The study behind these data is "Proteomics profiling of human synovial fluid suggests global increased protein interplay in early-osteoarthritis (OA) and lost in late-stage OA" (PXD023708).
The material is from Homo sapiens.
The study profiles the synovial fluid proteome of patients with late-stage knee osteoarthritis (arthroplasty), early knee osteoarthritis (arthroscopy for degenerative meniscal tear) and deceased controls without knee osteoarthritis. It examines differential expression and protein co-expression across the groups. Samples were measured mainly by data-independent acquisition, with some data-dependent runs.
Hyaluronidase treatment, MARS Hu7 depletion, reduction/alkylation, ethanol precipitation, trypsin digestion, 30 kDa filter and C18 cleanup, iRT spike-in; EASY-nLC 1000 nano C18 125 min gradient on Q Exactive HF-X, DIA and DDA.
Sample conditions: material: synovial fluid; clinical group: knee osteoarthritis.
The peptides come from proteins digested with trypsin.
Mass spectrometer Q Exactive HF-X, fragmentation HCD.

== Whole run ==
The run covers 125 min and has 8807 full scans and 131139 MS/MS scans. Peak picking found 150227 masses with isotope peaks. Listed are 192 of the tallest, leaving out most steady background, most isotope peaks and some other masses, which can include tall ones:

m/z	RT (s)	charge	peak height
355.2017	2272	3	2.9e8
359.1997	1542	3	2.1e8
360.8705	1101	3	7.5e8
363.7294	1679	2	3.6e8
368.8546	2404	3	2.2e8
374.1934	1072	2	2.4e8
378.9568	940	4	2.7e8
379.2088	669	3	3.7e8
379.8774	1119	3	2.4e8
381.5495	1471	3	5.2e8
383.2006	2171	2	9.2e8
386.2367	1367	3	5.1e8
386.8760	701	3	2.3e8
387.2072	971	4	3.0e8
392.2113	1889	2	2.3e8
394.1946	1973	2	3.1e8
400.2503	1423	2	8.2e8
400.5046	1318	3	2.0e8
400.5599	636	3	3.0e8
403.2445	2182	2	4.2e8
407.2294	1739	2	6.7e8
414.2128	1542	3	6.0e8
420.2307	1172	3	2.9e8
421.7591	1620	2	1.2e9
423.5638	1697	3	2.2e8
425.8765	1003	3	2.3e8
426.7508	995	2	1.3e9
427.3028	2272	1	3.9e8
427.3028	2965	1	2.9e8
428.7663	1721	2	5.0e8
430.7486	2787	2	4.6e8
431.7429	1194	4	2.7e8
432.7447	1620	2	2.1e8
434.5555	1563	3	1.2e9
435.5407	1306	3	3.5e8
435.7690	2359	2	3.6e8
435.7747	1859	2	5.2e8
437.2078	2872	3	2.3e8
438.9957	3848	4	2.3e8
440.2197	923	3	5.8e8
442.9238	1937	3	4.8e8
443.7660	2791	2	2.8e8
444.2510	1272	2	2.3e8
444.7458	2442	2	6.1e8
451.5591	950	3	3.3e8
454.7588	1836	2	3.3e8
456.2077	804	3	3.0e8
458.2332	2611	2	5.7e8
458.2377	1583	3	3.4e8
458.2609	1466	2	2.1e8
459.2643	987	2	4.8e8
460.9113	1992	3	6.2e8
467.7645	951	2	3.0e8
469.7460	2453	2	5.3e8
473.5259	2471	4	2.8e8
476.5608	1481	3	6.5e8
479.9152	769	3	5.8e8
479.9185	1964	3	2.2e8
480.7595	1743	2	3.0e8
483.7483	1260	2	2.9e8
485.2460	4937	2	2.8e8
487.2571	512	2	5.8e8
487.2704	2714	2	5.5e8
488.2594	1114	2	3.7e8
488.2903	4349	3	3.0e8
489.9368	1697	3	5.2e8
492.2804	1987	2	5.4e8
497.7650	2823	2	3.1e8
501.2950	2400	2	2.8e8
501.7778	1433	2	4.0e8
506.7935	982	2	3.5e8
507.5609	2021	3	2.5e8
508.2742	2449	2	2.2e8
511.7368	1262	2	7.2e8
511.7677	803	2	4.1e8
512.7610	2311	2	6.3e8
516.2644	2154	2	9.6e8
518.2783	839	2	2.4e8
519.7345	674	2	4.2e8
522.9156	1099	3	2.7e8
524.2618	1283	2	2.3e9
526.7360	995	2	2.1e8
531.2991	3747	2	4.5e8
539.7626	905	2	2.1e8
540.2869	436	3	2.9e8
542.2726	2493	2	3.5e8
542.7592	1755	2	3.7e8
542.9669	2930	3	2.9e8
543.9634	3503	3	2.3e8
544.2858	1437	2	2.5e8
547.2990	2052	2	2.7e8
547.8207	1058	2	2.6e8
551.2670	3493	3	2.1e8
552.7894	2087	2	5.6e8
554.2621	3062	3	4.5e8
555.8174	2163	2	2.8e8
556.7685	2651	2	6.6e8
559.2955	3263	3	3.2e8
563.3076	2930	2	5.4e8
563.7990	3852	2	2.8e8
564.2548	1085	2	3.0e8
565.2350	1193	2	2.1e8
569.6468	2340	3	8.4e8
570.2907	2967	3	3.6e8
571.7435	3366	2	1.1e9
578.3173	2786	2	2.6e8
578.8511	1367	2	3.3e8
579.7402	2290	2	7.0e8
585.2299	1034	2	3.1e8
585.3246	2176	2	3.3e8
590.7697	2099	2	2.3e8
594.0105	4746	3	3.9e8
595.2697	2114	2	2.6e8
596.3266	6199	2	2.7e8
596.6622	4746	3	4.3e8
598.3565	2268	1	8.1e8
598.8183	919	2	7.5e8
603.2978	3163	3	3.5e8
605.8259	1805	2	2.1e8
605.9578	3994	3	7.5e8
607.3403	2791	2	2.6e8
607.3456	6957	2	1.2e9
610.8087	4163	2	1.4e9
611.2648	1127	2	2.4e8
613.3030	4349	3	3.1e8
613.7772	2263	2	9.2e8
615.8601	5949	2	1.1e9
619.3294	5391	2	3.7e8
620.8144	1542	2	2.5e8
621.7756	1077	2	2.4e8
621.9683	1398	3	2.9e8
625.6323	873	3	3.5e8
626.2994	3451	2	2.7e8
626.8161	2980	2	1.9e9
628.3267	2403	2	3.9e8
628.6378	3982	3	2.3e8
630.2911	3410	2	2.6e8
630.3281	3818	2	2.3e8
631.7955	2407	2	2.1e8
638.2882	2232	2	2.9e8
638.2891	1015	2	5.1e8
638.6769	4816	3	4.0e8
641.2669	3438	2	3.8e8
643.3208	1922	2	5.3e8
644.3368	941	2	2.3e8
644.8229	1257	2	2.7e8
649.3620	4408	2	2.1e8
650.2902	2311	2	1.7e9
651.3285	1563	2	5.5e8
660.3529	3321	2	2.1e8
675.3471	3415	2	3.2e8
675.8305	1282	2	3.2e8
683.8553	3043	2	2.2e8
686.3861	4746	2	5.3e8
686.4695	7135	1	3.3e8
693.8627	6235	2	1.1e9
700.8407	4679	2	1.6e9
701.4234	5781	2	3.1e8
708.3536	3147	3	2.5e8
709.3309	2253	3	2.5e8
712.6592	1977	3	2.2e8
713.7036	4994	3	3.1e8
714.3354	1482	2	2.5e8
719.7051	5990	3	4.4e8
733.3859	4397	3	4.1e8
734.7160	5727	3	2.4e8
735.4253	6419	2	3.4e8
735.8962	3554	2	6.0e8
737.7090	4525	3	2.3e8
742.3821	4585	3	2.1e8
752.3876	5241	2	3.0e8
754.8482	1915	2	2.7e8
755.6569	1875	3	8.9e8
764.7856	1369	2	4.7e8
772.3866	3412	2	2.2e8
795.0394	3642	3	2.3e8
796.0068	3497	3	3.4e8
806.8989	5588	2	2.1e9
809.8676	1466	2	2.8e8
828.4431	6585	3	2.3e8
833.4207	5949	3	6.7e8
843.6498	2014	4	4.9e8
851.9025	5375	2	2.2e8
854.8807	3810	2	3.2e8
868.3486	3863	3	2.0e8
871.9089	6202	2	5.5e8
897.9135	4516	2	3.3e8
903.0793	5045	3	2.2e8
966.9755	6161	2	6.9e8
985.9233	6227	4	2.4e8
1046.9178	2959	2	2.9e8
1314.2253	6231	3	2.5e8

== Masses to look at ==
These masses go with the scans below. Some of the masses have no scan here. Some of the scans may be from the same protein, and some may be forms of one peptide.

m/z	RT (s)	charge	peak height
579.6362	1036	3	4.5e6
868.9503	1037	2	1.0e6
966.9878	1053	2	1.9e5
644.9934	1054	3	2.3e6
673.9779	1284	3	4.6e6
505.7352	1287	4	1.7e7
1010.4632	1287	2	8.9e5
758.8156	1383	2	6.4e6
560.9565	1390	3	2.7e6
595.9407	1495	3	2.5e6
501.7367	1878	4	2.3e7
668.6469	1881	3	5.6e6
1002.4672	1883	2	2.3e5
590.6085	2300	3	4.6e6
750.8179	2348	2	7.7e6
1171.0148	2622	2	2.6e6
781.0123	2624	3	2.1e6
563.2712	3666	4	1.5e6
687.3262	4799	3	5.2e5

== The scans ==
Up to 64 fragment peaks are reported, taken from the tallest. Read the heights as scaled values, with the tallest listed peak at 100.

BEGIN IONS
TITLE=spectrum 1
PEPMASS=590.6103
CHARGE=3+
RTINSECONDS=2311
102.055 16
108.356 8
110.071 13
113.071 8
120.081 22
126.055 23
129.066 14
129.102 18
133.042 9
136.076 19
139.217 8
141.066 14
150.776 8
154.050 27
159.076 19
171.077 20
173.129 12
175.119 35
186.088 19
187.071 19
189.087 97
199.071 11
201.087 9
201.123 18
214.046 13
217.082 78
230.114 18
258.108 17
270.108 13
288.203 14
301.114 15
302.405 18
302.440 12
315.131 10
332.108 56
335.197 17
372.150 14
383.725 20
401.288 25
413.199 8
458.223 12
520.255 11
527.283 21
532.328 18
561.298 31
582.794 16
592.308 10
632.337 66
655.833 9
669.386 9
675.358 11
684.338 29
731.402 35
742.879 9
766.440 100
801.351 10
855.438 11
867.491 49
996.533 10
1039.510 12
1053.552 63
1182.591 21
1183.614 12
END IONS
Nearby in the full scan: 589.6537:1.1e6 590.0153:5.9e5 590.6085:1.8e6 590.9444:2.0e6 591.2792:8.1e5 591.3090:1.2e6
Fragment ions:
  175.119 y(1) +R
  288.203 y(2) +L
  401.288 y(3) +L
  532.328 y(4) +M
  669.386 y(5) +H
  335.197 y(5)(2+)
  766.440 y(6) +P
  383.725 y(6)(2+)
  867.491 y(7) +T
  996.533 y(8) +E
  1053.552 y(9) +G
  527.283 y(9)(2+)
  1182.591 y(10) +E
  655.833 y(12)(2+) +GA
  684.338 y(13)(2+) +G
  217.082 b(2) +SE
  332.108 b(3) +D
  582.794 y(10)-H2O(2+)
  199.071 b(2)-H2O
  189.087 a(2)
  129.066 int(AG)
  159.076 int(DA-CO)
  186.088 int(AGG)
  187.071 int(DA)
  201.087 int(AE)
  258.108 int(GAE)
  301.114 int(DAGG)
  315.131 int(GGAE)
  102.055 imm(E)
  110.071 imm(H)
What it could be:
1. SEDAGGAEGETPHMLLR	99%
Source protein: Proteoglycan 4 (PRG4, Q92954)

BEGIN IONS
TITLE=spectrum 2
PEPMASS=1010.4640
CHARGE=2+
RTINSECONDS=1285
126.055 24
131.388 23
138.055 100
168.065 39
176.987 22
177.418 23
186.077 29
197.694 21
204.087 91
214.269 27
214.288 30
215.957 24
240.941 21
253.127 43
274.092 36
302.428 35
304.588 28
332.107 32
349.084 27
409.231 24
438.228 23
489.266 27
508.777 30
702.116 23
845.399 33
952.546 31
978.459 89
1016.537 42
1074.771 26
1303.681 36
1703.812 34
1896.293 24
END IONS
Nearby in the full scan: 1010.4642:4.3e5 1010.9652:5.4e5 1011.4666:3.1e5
Compared with scan 1, this peptide measures about 250.10 Da heavier. Recurring here: that scan's b(3). Shifted by that mass: scan 1's y(6) to 1016.537 (y(8) here), y(9) to 1303.681 (y(11) here).
Fragment ions:
  253.127 y(2) +PH
  409.231 y(3) +R
  1016.537 y(8)
  1303.681 y(11) +GET
  332.107 b(3) +SED
  952.546 y(8)-CH4SO
  978.459 precursor-CH4SO(2+)
What it could be:
1. SEDAGGAEGETPHM(+15.99)LLRPH	85%
2. something unlisted	15%
Source protein: Proteoglycan 4 (PRG4, Q92954)

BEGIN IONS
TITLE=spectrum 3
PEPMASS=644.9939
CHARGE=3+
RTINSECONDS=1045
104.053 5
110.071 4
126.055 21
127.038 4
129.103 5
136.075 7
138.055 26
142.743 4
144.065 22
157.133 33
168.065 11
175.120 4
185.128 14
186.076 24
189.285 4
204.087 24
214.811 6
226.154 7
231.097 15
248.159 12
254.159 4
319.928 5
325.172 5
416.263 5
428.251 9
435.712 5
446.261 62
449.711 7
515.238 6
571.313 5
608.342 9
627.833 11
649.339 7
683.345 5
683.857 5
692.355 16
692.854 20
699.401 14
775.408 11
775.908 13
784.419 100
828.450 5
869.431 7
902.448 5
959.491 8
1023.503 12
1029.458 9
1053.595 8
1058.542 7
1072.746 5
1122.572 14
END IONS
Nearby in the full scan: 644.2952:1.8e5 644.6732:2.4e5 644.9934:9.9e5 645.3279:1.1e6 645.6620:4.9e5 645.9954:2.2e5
Fragment ions:
  248.159 y(2) +TK
  446.261 y(4) +PT
  699.401 y(7) +PGV
  828.450 y(8) +E
  1053.595 y(10) +PK
  627.833 y(12)(2+) +NS
  692.355 y(13)(2+) +E
  185.128 b(2) +AL
  515.238 b(5) +ENS
  869.431 b(8) +PKE
  1023.503 b(10) +PG
  1122.572 b(11) +V
  129.103 y(1)-H2O
  428.251 y(4)-H2O
  683.345 y(13)-H2O(2+)
  157.133 a(2)
  138.055 HexNAc fragment
  144.065 HexNAc fragment
  168.065 HexNAc-2H2O
  186.076 HexNAc-H2O
  204.087 HexNAc
  784.419 Y0(2+)
  226.154 int(PK)
  608.342 int(PKEPGV)
  692.854 y(13)(2+)+i
What it could be:
1. ALENSPKEPGVPTTK, carrying O-linked sugar of composition HexNAc1Hex1 (+365.132 Da) at an undetermined site	90%
Source protein: Proteoglycan 4 (PRG4, Q92954)

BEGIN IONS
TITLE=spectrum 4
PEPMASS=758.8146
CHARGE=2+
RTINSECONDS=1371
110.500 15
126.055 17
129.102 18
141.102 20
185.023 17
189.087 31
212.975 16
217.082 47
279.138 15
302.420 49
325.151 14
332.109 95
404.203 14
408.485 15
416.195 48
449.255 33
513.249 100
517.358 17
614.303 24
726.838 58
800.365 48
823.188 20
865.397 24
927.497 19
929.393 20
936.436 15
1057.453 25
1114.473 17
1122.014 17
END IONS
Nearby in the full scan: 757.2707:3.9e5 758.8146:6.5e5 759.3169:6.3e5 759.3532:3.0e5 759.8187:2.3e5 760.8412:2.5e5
Relative to scan 2, the neutral mass is about 503.30 Da lighter. The peaks in common include that scan's b(3). Shifted by that mass: scan 2's y(8) to 513.249 (y(4) here), y(11) to 800.365 (y(7) here).
Fragment ions:
  279.138 y(2) +M(+15.99)L
  416.195 y(3) +H
  513.249 y(4) +P
  614.303 y(5) +T
  800.365 y(7) +GE
  929.393 y(8) +E
  1057.453 y(10) +GA
  1114.473 y(11) +G
  217.082 b(2) +SE
  332.109 b(3) +D
  936.436 y(9)-CH4SO
  189.087 a(2)
What it could be:
1. SEDAGGAEGETPHM(+15.99)L	98%
Source protein: Proteoglycan 4 (PRG4, Q92954)

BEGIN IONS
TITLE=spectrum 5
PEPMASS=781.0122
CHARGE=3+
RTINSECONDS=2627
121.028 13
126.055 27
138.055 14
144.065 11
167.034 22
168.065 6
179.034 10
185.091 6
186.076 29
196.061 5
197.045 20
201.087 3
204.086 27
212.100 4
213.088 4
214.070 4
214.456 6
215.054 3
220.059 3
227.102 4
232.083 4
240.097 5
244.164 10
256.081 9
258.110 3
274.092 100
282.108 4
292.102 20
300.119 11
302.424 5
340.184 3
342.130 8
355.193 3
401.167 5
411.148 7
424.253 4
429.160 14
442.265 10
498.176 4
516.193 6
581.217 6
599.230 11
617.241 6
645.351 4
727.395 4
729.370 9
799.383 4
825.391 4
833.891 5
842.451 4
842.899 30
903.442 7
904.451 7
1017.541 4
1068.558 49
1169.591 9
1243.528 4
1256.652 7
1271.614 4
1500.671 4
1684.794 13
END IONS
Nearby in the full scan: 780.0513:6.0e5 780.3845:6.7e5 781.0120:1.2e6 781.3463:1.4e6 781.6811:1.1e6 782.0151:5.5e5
Fragment ions:
  244.164 y(2) +PK
  442.265 y(4) +PT
  729.370 y(7) +SAE
  842.451 y(8) +L
  1068.558 y(10) +PE
  1169.591 y(11) +T
  1256.652 y(12) +S
  799.383 y(15)(2+) +PDE
  185.091 b(2) +SP
  300.119 b(3) +D
  429.160 b(4) +E
  516.193 b(5) +S
  617.241 b(6) +T
  1243.528 b(12)
  424.253 y(4)-H2O
  282.108 b(3)-H2O
  411.148 b(4)-H2O
  498.176 b(5)-H2O
  599.230 b(6)-H2O
  401.167 a(4)
  138.055 HexNAc fragment
  144.065 HexNAc fragment
  168.065 HexNAc-2H2O
  186.076 HexNAc-H2O
  204.086 HexNAc
  274.092 NeuAc-H2O
  292.102 NeuAc
  842.899 Y0(2+)
  1684.794 Y0
  201.087 int(AE)
  213.088 int(PD)
  227.102 int(PE)
  340.184 int(PEL)
  342.130 int(PDE)
What it could be:
1. SPDESTPELSAEPTPK and O-linked sugar of composition HexNAc1Hex1NeuAc1 (+656.228 Da), position not fixed by the fragments	90%
Source protein: Proteoglycan 4 (PRG4, Q92954)

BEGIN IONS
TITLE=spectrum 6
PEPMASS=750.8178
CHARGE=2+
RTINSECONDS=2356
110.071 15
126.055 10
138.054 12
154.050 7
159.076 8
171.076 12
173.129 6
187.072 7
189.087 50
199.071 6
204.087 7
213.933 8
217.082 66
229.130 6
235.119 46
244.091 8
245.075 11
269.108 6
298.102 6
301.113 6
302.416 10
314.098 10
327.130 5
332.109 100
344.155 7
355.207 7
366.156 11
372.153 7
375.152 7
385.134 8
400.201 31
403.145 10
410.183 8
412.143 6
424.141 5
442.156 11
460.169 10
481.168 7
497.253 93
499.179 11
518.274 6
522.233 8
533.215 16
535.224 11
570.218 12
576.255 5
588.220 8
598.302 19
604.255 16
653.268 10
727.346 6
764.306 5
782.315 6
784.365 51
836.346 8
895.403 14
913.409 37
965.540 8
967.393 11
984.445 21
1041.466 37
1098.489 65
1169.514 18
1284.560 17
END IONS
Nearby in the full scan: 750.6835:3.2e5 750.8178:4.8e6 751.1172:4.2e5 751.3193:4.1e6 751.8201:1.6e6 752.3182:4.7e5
Relative to scan 4, the neutral mass is about 15.99 Da lighter. The peaks in common include scan 4's b(2) and b(3). Shifted by that mass: that scan's y(3) to 400.201, y(4) to 497.253, y(5) to 598.302, y(7) to 784.365, y(8) to 913.409.
Fragment ions:
  400.201 y(3) +HML
  497.253 y(4) +P
  598.302 y(5) +T
  727.346 y(6) +E
  784.365 y(7) +G
  913.409 y(8) +E
  984.445 y(9) +A
  1041.466 y(10) +G
  1098.489 y(11) +G
  1169.514 y(12) +A
  1284.560 y(13) +D
  217.082 b(2) +SE
  332.109 b(3) +D
  403.145 b(4) +A
  460.169 b(5) +G
  588.220 b(7) +GA
  895.403 y(8)-H2O
  576.255 y(12)-H2O(2+)
  199.071 b(2)-H2O
  314.098 b(3)-H2O
  385.134 b(4)-H2O
  442.156 b(5)-H2O
  499.179 b(6)-H2O
  570.218 b(7)-H2O
  189.087 a(2)
  375.152 a(4)
  159.076 int(DA-CO)
  187.072 int(DA)
  235.119 int(PH)
  244.091 int(DAG)
  245.075 int(ED)
  269.108 int(HM)
  301.113 int(DAGG)
  110.071 imm(H)
What it could be:
1. SEDAGGAEGETPHML	99%
Source protein: Proteoglycan 4 (PRG4, Q92954)

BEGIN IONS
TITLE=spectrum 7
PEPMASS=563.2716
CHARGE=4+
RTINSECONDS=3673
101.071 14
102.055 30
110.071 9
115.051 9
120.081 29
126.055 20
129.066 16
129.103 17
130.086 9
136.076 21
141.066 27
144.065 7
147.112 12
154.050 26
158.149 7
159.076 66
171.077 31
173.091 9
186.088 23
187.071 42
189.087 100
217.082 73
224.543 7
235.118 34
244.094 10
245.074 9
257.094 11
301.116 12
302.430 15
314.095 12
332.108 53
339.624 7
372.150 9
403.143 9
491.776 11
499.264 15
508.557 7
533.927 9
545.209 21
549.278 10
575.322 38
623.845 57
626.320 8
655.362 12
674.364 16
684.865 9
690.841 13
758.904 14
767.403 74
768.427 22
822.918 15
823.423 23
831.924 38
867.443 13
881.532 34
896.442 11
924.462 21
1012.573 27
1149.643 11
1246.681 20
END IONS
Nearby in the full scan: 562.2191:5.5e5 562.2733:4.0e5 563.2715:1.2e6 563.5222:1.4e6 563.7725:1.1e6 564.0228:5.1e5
Compared with scan 1, this peptide measures about 480.25 Da heavier. Shared peaks include scan 1's b(2) and b(3). Moved by the same mass, divided by the ion's charge: that scan's y(1) to 655.362 (y(5) here), y(3) to 881.532 (y(7) here), y(4) to 1012.573 (y(8) here), y(5) to 1149.643 (y(9) here), y(5)(2+) to 575.322 (y(9)(2+) here).
Fragment ions:
  499.264 y(4)
  655.362 y(5) +R
  881.532 y(7) +LL
  1012.573 y(8) +M
  1149.643 y(9) +H
  575.322 y(9)(2+)
  1246.681 y(10) +P
  623.845 y(10)(2+)
  674.364 y(11)(2+) +T
  767.403 y(13)(2+) +GE
  831.924 y(14)(2+) +E
  867.443 y(15)(2+) +A
  924.462 y(17)(2+) +GG
  217.082 b(2) +SE
  332.108 b(3) +D
  403.143 b(4) +A
  822.918 y(14)-H2O(2+)
  314.095 b(3)-H2O
  189.087 a(2)
  101.071 int(AG-CO)
  115.051 int(GG)
  129.066 int(AG)
  159.076 int(DA-CO)
  186.088 int(AGG)
  187.071 int(DA)
  235.118 int(PH)
  244.094 int(DAG)
  245.074 int(ED)
  301.116 int(DAGG)
  102.055 imm(E)
  110.071 imm(H)
  120.081 imm(F)
  823.423 y(14)-H2O(2+)+i
What it could be:
1. SEDAGGAEGETPHMLLRPHVF	99%
Source protein: Proteoglycan 4 (PRG4, Q92954)

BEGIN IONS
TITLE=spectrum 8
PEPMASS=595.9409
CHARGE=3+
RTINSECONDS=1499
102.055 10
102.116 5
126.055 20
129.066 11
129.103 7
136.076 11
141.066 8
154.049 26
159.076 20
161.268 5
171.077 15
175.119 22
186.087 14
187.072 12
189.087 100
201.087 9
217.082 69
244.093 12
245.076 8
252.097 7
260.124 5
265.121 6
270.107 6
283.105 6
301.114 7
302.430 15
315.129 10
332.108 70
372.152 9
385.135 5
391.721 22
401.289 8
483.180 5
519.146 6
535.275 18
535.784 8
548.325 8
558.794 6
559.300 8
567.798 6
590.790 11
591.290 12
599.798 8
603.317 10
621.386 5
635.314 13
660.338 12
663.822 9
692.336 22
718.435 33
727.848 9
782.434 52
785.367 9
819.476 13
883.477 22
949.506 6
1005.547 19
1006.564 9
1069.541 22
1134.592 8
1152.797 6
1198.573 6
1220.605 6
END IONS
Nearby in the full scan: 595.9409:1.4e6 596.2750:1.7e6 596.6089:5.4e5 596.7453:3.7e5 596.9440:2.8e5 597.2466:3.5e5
Against scan 1, the neutral mass is about 15.99 Da heavier. Shared peaks include that scan's b(2), b(3), y(1) and y(3). Shifted by that mass, divided by the ion's charge: that scan's y(4) to 548.325, y(6) to 782.434, y(6)(2+) to 391.721, y(7) to 883.477, y(9) to 1069.541.
Fragment ions:
  175.119 y(1) +R
  401.289 y(3) +LL
  548.325 y(4) +M(+15.99)
  782.434 y(6) +PH
  391.721 y(6)(2+)
  883.477 y(7) +T
  1069.541 y(9) +GE
  535.275 y(9)(2+)
  1198.573 y(10) +E
  599.798 y(10)(2+)
  635.314 y(11)(2+) +A
  663.822 y(12)(2+) +G
  692.336 y(13)(2+) +G
  727.848 y(14)(2+) +A
  785.367 y(15)(2+) +D
  217.082 b(2) +SE
  332.108 b(3) +D
  621.386 y(5)-CH4SO
  718.435 y(6)-CH4SO
  819.476 y(7)-CH4SO
  1005.547 y(9)-CH4SO
  1134.592 y(10)-CH4SO
  567.798 y(10)-CH4SO(2+)
  590.790 y(10)-H2O(2+)
  591.290 y(10)-NH3(2+)
  603.317 y(11)-CH4SO(2+)
  660.338 y(13)-CH4SO(2+)
  385.135 b(4)-H2O
  189.087 a(2)
  129.066 int(AG)
  159.076 int(DA-CO)
  186.087 int(AGG)
  187.072 int(DA)
  201.087 int(AE)
  244.093 int(DAG)
  245.076 int(ED)
  301.114 int(DAGG)
  315.129 int(GGAE)
  102.055 imm(E)
What it could be:
1. SEDAGGAEGETPHM(+15.99)LLR	98%
Source protein: Proteoglycan 4 (PRG4, Q92954)

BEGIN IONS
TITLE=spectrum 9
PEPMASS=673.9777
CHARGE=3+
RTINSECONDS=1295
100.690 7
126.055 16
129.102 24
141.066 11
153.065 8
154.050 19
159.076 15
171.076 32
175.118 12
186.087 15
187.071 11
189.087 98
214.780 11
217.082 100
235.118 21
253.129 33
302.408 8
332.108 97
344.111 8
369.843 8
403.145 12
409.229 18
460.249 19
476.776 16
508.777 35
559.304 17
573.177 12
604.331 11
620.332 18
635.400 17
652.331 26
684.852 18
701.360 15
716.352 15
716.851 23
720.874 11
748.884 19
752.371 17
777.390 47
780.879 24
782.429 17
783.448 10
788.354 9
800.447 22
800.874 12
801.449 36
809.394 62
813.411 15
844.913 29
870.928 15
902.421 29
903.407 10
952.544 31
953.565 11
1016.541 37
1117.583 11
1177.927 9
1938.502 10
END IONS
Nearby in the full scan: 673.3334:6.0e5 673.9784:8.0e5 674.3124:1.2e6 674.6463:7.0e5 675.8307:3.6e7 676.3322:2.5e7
Same neutral mass as scan 2, at another charge and at about the same time. The peaks in common include that scan's b(3), y(2), y(3) and y(8).
Fragment ions:
  253.129 y(2) +PH
  409.229 y(3) +R
  635.400 y(5) +LL
  782.429 y(6) +M(+15.99)
  460.249 y(7)(2+) +H
  1016.541 y(8) +P
  508.777 y(8)(2+)
  1117.583 y(9) +T
  559.304 y(9)(2+)
  652.331 y(11)(2+) +GE
  716.851 y(12)(2+) +E
  752.371 y(13)(2+) +A
  780.879 y(14)(2+) +G
  809.394 y(15)(2+) +G
  844.913 y(16)(2+) +A
  902.421 y(17)(2+) +D
  217.082 b(2) +SE
  332.108 b(3) +D
  403.145 b(4) +A
  235.118 y(2)-H2O
  952.544 y(8)-CH4SO
  476.776 y(8)-CH4SO(2+)
  620.332 y(11)-CH4SO(2+)
  684.852 y(12)-CH4SO(2+)
  748.884 y(14)-CH4SO(2+)
  777.390 y(15)-CH4SO(2+)
  800.874 y(15)-NH3(2+)
  189.087 a(2)
  159.076 int(DA-CO)
  186.087 int(AGG)
  187.071 int(DA)
What it could be:
1. SEDAGGAEGETPHM(+15.99)LLRPH	99%
Source protein: Proteoglycan 4 (PRG4, Q92954)

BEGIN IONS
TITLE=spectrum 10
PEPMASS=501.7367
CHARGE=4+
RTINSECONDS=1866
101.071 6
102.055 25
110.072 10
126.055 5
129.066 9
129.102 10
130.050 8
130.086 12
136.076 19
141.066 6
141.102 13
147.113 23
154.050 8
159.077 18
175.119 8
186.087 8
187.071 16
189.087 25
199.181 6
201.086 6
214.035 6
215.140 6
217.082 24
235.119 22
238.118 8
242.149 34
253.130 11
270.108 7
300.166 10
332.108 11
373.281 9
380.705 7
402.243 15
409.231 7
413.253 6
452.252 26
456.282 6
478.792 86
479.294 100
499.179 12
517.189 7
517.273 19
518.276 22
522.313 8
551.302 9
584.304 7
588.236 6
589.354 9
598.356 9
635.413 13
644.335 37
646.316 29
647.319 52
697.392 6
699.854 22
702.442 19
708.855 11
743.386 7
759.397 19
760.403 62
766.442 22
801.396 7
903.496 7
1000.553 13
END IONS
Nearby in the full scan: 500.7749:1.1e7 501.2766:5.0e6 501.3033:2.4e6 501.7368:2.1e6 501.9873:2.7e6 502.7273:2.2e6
Relative to scan 9, this peptide measures about 15.99 Da lighter. Shared peaks include that scan's b(2), b(3), y(2) and y(3). Shifted by that mass, divided by the ion's charge: that scan's y(6) to 766.442, y(7)(2+) to 452.252, y(8) to 1000.553, y(9)(2+) to 551.302, y(11)(2+) to 644.335.
Fragment ions:
  253.130 y(2) +PH
  409.231 y(3) +R
  522.313 y(4) +L
  766.442 y(6) +ML
  903.496 y(7) +H
  452.252 y(7)(2+)
  1000.553 y(8) +P
  551.302 y(9)(2+) +T
  644.335 y(11)(2+) +GE
  708.855 y(12)(2+) +E
  801.396 y(15)(2+) +GGA
  217.082 b(2) +SE
  332.108 b(3) +D
  517.189 b(6) +AGG
  235.119 y(2)-H2O
  699.854 y(12)-H2O(2+)
  499.179 b(6)-H2O
  189.087 a(2)
  186.087 int(AGG)
  102.055 imm(E)
  110.072 imm(H)
What it could be:
1. SEDAGGAEGETPHMLLRPH	99%
Source protein: Proteoglycan 4 (PRG4, Q92954)

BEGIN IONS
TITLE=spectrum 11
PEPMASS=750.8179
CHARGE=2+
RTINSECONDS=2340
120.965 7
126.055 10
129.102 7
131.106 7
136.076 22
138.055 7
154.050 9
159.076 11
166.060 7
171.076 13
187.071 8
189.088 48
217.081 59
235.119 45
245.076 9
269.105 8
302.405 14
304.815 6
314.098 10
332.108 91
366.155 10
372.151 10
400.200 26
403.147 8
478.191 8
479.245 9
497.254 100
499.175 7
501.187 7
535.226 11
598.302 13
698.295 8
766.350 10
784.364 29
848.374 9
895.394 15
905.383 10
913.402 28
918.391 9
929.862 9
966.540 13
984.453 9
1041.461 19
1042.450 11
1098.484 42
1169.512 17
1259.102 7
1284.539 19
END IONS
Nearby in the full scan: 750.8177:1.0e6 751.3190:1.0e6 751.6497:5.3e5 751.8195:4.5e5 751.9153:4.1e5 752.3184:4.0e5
The same precursor as scan 6 and at about the same time. The peaks in common include scan 6's y(5), y(7), y(8), y(9), y(10), y(11), y(12) and y(13).
Fragment ions:
  400.200 y(3) +HML
  497.254 y(4) +P
  598.302 y(5) +T
  784.364 y(7) +GE
  913.402 y(8) +E
  984.453 y(9) +A
  1041.461 y(10) +G
  1098.484 y(11) +G
  1169.512 y(12) +A
  1284.539 y(13) +D
  217.081 b(2) +SE
  332.108 b(3) +D
  403.147 b(4) +A
  479.245 y(4)-H2O
  766.350 y(7)-H2O
  895.394 y(8)-H2O
  698.295 y(14)-H2O(2+)
  314.098 b(3)-H2O
  499.175 b(6)-H2O
  189.088 a(2)
  159.076 int(DA-CO)
  187.071 int(DA)
  235.119 int(PH)
  245.076 int(ED)
  269.105 int(HM)
  366.155 int(PHM)
What it could be:
1. SEDAGGAEGETPHML	99%
Source protein: Proteoglycan 4 (PRG4, Q92954)

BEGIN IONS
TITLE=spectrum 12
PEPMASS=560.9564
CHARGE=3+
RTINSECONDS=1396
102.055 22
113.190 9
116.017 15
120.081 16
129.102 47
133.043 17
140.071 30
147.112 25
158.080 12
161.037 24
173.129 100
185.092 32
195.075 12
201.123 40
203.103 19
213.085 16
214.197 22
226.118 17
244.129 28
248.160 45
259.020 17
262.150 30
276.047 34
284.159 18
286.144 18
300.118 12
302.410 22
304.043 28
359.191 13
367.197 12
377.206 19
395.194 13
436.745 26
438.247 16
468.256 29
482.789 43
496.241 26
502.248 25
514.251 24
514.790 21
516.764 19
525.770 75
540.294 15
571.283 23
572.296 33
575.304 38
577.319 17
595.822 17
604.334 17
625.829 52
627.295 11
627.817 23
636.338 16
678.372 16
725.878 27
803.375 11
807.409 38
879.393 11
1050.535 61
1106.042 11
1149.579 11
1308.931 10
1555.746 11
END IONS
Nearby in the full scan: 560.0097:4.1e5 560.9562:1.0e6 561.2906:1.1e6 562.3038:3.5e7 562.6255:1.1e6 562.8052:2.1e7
Fragment ions:
  147.112 y(1) +K
  248.160 y(2) +T
  377.206 y(3) +E
  577.319 y(5) +TV
  678.372 y(6) +T
  807.409 y(7) +E
  468.256 y(8)(2+) +K
  1050.535 y(9) +N(+0.98)
  525.770 y(9)(2+)
  575.304 y(10)(2+) +V
  625.829 y(11)(2+) +T
  725.878 y(13)(2+) +SL
  502.248 b(9)(2+)
  129.102 y(1)-H2O
  359.191 y(3)-H2O
  516.764 y(9)-H2O(2+)
  213.085 b(2)-H2O
  300.118 b(3)-H2O
  514.251 b(5)-H2O
  102.055 a(1)
  203.103 a(2)
What it could be:
1. ETSLTVN(+0.98)KETTVETK	99%
Source protein: Proteoglycan 4 (PRG4, Q92954)

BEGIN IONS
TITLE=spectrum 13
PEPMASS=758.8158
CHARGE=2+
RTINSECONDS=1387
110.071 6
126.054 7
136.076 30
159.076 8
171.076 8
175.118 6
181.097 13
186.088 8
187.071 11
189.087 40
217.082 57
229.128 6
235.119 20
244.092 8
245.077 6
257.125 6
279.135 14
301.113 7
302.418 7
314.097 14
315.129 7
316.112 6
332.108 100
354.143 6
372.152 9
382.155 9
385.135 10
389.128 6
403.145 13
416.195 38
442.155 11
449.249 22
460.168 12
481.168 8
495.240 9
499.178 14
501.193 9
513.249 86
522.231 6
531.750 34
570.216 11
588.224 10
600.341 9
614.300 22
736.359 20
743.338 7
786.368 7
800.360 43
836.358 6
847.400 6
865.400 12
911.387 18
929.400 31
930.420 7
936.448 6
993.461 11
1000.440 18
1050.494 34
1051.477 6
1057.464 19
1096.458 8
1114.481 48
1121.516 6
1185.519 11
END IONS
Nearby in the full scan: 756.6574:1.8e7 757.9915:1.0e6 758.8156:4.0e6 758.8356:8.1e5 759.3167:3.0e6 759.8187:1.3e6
The same precursor as scan 4 and at about the same time. Recurring here: scan 4's y(2), y(3), y(4), y(5), y(7), y(8), y(10) and y(11).
Fragment ions:
  279.135 y(2) +M(+15.99)L
  416.195 y(3) +H
  513.249 y(4) +P
  614.300 y(5) +T
  743.338 y(6) +E
  800.360 y(7) +G
  929.400 y(8) +E
  1000.440 y(9) +A
  1057.464 y(10) +G
  1114.481 y(11) +G
  1185.519 y(12) +A
  217.082 b(2) +SE
  332.108 b(3) +D
  403.145 b(4) +A
  460.168 b(5) +G
  588.224 b(7) +GA
  449.249 y(4)-CH4SO
  495.240 y(4)-H2O
  736.359 y(7)-CH4SO
  865.400 y(8)-CH4SO
  911.387 y(8)-H2O
  993.461 y(10)-CH4SO
  1121.516 y(12)-CH4SO
  314.097 b(3)-H2O
  385.135 b(4)-H2O
  442.155 b(5)-H2O
  499.178 b(6)-H2O
  570.216 b(7)-H2O
  189.087 a(2)
  159.076 int(DA-CO)
  186.088 int(AGG)
  187.071 int(DA)
  235.119 int(PH)
  244.092 int(DAG)
  245.077 int(ED)
  257.125 int(AGGA)
  301.113 int(DAGG)
  315.129 int(GGAE)
  316.112 int(EDA)
  382.155 int(PHM(+15.99))
  110.071 imm(H)
What it could be:
1. SEDAGGAEGETPHM(+15.99)L	99%
Source protein: Proteoglycan 4 (PRG4, Q92954)

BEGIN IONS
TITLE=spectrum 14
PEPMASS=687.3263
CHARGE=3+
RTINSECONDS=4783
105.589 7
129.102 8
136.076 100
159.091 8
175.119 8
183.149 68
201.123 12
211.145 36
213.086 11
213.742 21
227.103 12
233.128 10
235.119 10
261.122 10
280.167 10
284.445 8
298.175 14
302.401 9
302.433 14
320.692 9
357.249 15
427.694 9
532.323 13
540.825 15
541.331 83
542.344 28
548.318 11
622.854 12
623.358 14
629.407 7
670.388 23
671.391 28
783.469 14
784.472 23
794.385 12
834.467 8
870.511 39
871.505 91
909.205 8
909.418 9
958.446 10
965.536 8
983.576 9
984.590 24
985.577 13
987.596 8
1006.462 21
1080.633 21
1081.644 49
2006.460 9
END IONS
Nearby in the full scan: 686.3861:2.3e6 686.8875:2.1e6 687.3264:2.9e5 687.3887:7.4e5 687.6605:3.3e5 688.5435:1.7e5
Fragment ions:
  175.119 y(1) +R
  548.318 y(4) +YLP
  794.385 y(6) +MD
  909.418 y(7) +D
  1006.462 y(8) +P
  235.119 b(2) +PH
  427.694 b(7)(2+)
  136.076 imm(Y)
What it could be:
1. PHVFM(+15.99)PEVTPDMDYLPR	85%
2. something unlisted	15%
Source protein: Proteoglycan 4 (PRG4, Q92954)

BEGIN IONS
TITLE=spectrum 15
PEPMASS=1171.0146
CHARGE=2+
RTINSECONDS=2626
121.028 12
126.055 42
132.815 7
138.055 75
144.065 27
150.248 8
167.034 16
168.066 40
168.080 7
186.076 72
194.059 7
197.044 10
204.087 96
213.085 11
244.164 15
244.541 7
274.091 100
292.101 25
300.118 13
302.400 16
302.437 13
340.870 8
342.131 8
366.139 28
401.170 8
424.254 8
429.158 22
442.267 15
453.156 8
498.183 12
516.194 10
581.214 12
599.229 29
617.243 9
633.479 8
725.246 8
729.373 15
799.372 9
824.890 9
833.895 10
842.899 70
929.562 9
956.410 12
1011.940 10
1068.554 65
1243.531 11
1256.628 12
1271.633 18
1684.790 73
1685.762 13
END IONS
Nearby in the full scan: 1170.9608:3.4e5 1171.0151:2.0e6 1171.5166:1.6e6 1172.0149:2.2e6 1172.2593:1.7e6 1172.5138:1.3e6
Fragment ions:
  244.164 y(2) +PK
  442.267 y(4) +PT
  729.373 y(7) +SAE
  1068.554 y(10) +PEL
  1256.628 y(12) +ST
  799.372 y(15)(2+) +PDE
  300.118 b(3) +SPD
  429.158 b(4) +E
  516.194 b(5) +S
  617.243 b(6) +T
  956.410 b(9) +PEL
  1243.531 b(12) +SAE
  424.254 y(4)-H2O
  498.183 b(5)-H2O
  599.229 b(6)-H2O
  138.055 HexNAc fragment
  144.065 HexNAc fragment
  168.066 HexNAc-2H2O
  186.076 HexNAc-H2O
  204.087 HexNAc
  274.091 NeuAc-H2O
  292.101 NeuAc
  366.139 HexHexNAc
  842.899 Y0(2+)
  1684.790 Y0
  213.085 int(PD)
  342.131 int(PDE)
What it could be:
1. SPDESTPELSAEPTPK with O-linked sugar of composition HexNAc1Hex1NeuAc1 (+656.228 Da) (unlocalised)	90%
Source protein: Proteoglycan 4 (PRG4, Q92954)

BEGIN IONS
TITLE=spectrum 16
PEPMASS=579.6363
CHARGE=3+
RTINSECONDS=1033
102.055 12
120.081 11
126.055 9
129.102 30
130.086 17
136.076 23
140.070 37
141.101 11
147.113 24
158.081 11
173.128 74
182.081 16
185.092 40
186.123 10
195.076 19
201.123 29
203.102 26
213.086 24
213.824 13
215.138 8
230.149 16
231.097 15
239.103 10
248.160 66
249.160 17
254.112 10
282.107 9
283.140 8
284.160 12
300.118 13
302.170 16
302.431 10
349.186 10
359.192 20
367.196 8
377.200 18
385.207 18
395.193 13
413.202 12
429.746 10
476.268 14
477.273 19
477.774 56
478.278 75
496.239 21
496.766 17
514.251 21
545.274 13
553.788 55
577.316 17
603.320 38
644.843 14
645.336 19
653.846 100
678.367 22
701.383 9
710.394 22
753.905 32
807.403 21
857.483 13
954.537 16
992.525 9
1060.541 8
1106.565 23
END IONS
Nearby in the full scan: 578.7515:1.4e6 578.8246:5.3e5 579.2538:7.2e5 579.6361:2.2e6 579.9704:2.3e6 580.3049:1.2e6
Against scan 12, this peptide measures about 56.04 Da heavier. Shared peaks include scan 12's y(1), y(2), y(3), y(5), y(6) and y(7). Shifted by that mass, divided by the ion's charge: that scan's y(9) to 1106.565, y(9)(2+) to 553.788, y(10)(2+) to 603.320, y(11)(2+) to 653.846, y(13)(2+) to 753.905.
Fragment ions:
  147.113 y(1) +K
  248.160 y(2) +T
  377.200 y(3) +E
  476.268 y(4) +V
  577.316 y(5) +T
  678.367 y(6) +T
  807.403 y(7) +E
  992.525 y(8) +K(+57.02)
  496.766 y(8)(2+)
  1106.565 y(9) +N
  553.788 y(9)(2+)
  603.320 y(10)(2+) +V
  653.846 y(11)(2+) +T
  710.394 y(12)(2+) +L
  753.905 y(13)(2+) +S
  231.097 b(2) +ET
  129.102 y(1)-H2O
  130.086 y(1)-NH3
  230.149 y(2)-H2O
  359.192 y(3)-H2O
  545.274 y(9)-NH3(2+)
  644.843 y(11)-H2O(2+)
  645.336 y(11)-NH3(2+)
  701.383 y(12)-H2O(2+)
  213.086 b(2)-H2O
  300.118 b(3)-H2O
  413.202 b(4)-H2O
  514.251 b(5)-H2O
  102.055 a(1)
  203.102 a(2)
  173.128 int(SL-CO)
  201.123 int(SL)
  215.138 int(LT)
  284.160 int(TSL-H2O)
  302.170 int(TSL)
What it could be:
1. ETSLTVNK(+57.02)ETTVETK	90%
Source protein: Proteoglycan 4 (PRG4, Q92954)

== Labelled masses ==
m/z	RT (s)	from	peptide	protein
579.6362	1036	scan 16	ETSLTVNK(+57.02)ETTVETK	PRG4
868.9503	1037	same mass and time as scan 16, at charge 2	ETSLTVNK(+57.02)ETTVETK	PRG4
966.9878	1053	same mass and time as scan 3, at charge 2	ALENSPKEPGVPTTK + O-linked sugar of composition HexNAc1Hex1 (+365.132 Da) (site open)	PRG4
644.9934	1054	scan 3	ALENSPKEPGVPTTK, carrying O-linked sugar of composition HexNAc1Hex1 (+365.132 Da) at an undetermined site	PRG4
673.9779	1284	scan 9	SEDAGGAEGETPHM(+15.99)LLRPH	PRG4
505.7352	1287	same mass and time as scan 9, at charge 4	SEDAGGAEGETPHM(+15.99)LLRPH	PRG4
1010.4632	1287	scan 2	SEDAGGAEGETPHM(+15.99)LLRPH	PRG4
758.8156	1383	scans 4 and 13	SEDAGGAEGETPHM(+15.99)L	PRG4
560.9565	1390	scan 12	ETSLTVN(+0.98)KETTVETK	PRG4
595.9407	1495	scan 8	SEDAGGAEGETPHM(+15.99)LLR	PRG4
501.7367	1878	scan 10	SEDAGGAEGETPHMLLRPH	PRG4
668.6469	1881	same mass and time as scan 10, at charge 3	SEDAGGAEGETPHMLLRPH	PRG4
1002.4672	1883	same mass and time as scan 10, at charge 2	SEDAGGAEGETPHMLLRPH	PRG4
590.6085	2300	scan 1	SEDAGGAEGETPHMLLR	PRG4
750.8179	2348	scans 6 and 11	SEDAGGAEGETPHML	PRG4
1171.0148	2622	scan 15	SPDESTPELSAEPTPK with O-linked sugar of composition HexNAc1Hex1NeuAc1 (+656.228 Da); the site is not settled	PRG4
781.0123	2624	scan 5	SPDESTPELSAEPTPK and O-linked sugar of composition HexNAc1Hex1NeuAc1 (+656.228 Da), position not fixed by the fragments	PRG4
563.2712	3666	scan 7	SEDAGGAEGETPHMLLRPHVF	PRG4
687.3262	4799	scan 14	PHVFM(+15.99)PEVTPDMDYLPR	PRG4

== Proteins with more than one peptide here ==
- Scans 1, 2, 3, 4, 5, 6, 7, 8, 9, 10, 11, 12, 13, 14, 15 and 16: 8 peptides of Proteoglycan 4 (PRG4, Q92954). These scans cover residues 273-287, 872-902 and 1094-1127 of its 1404 residues.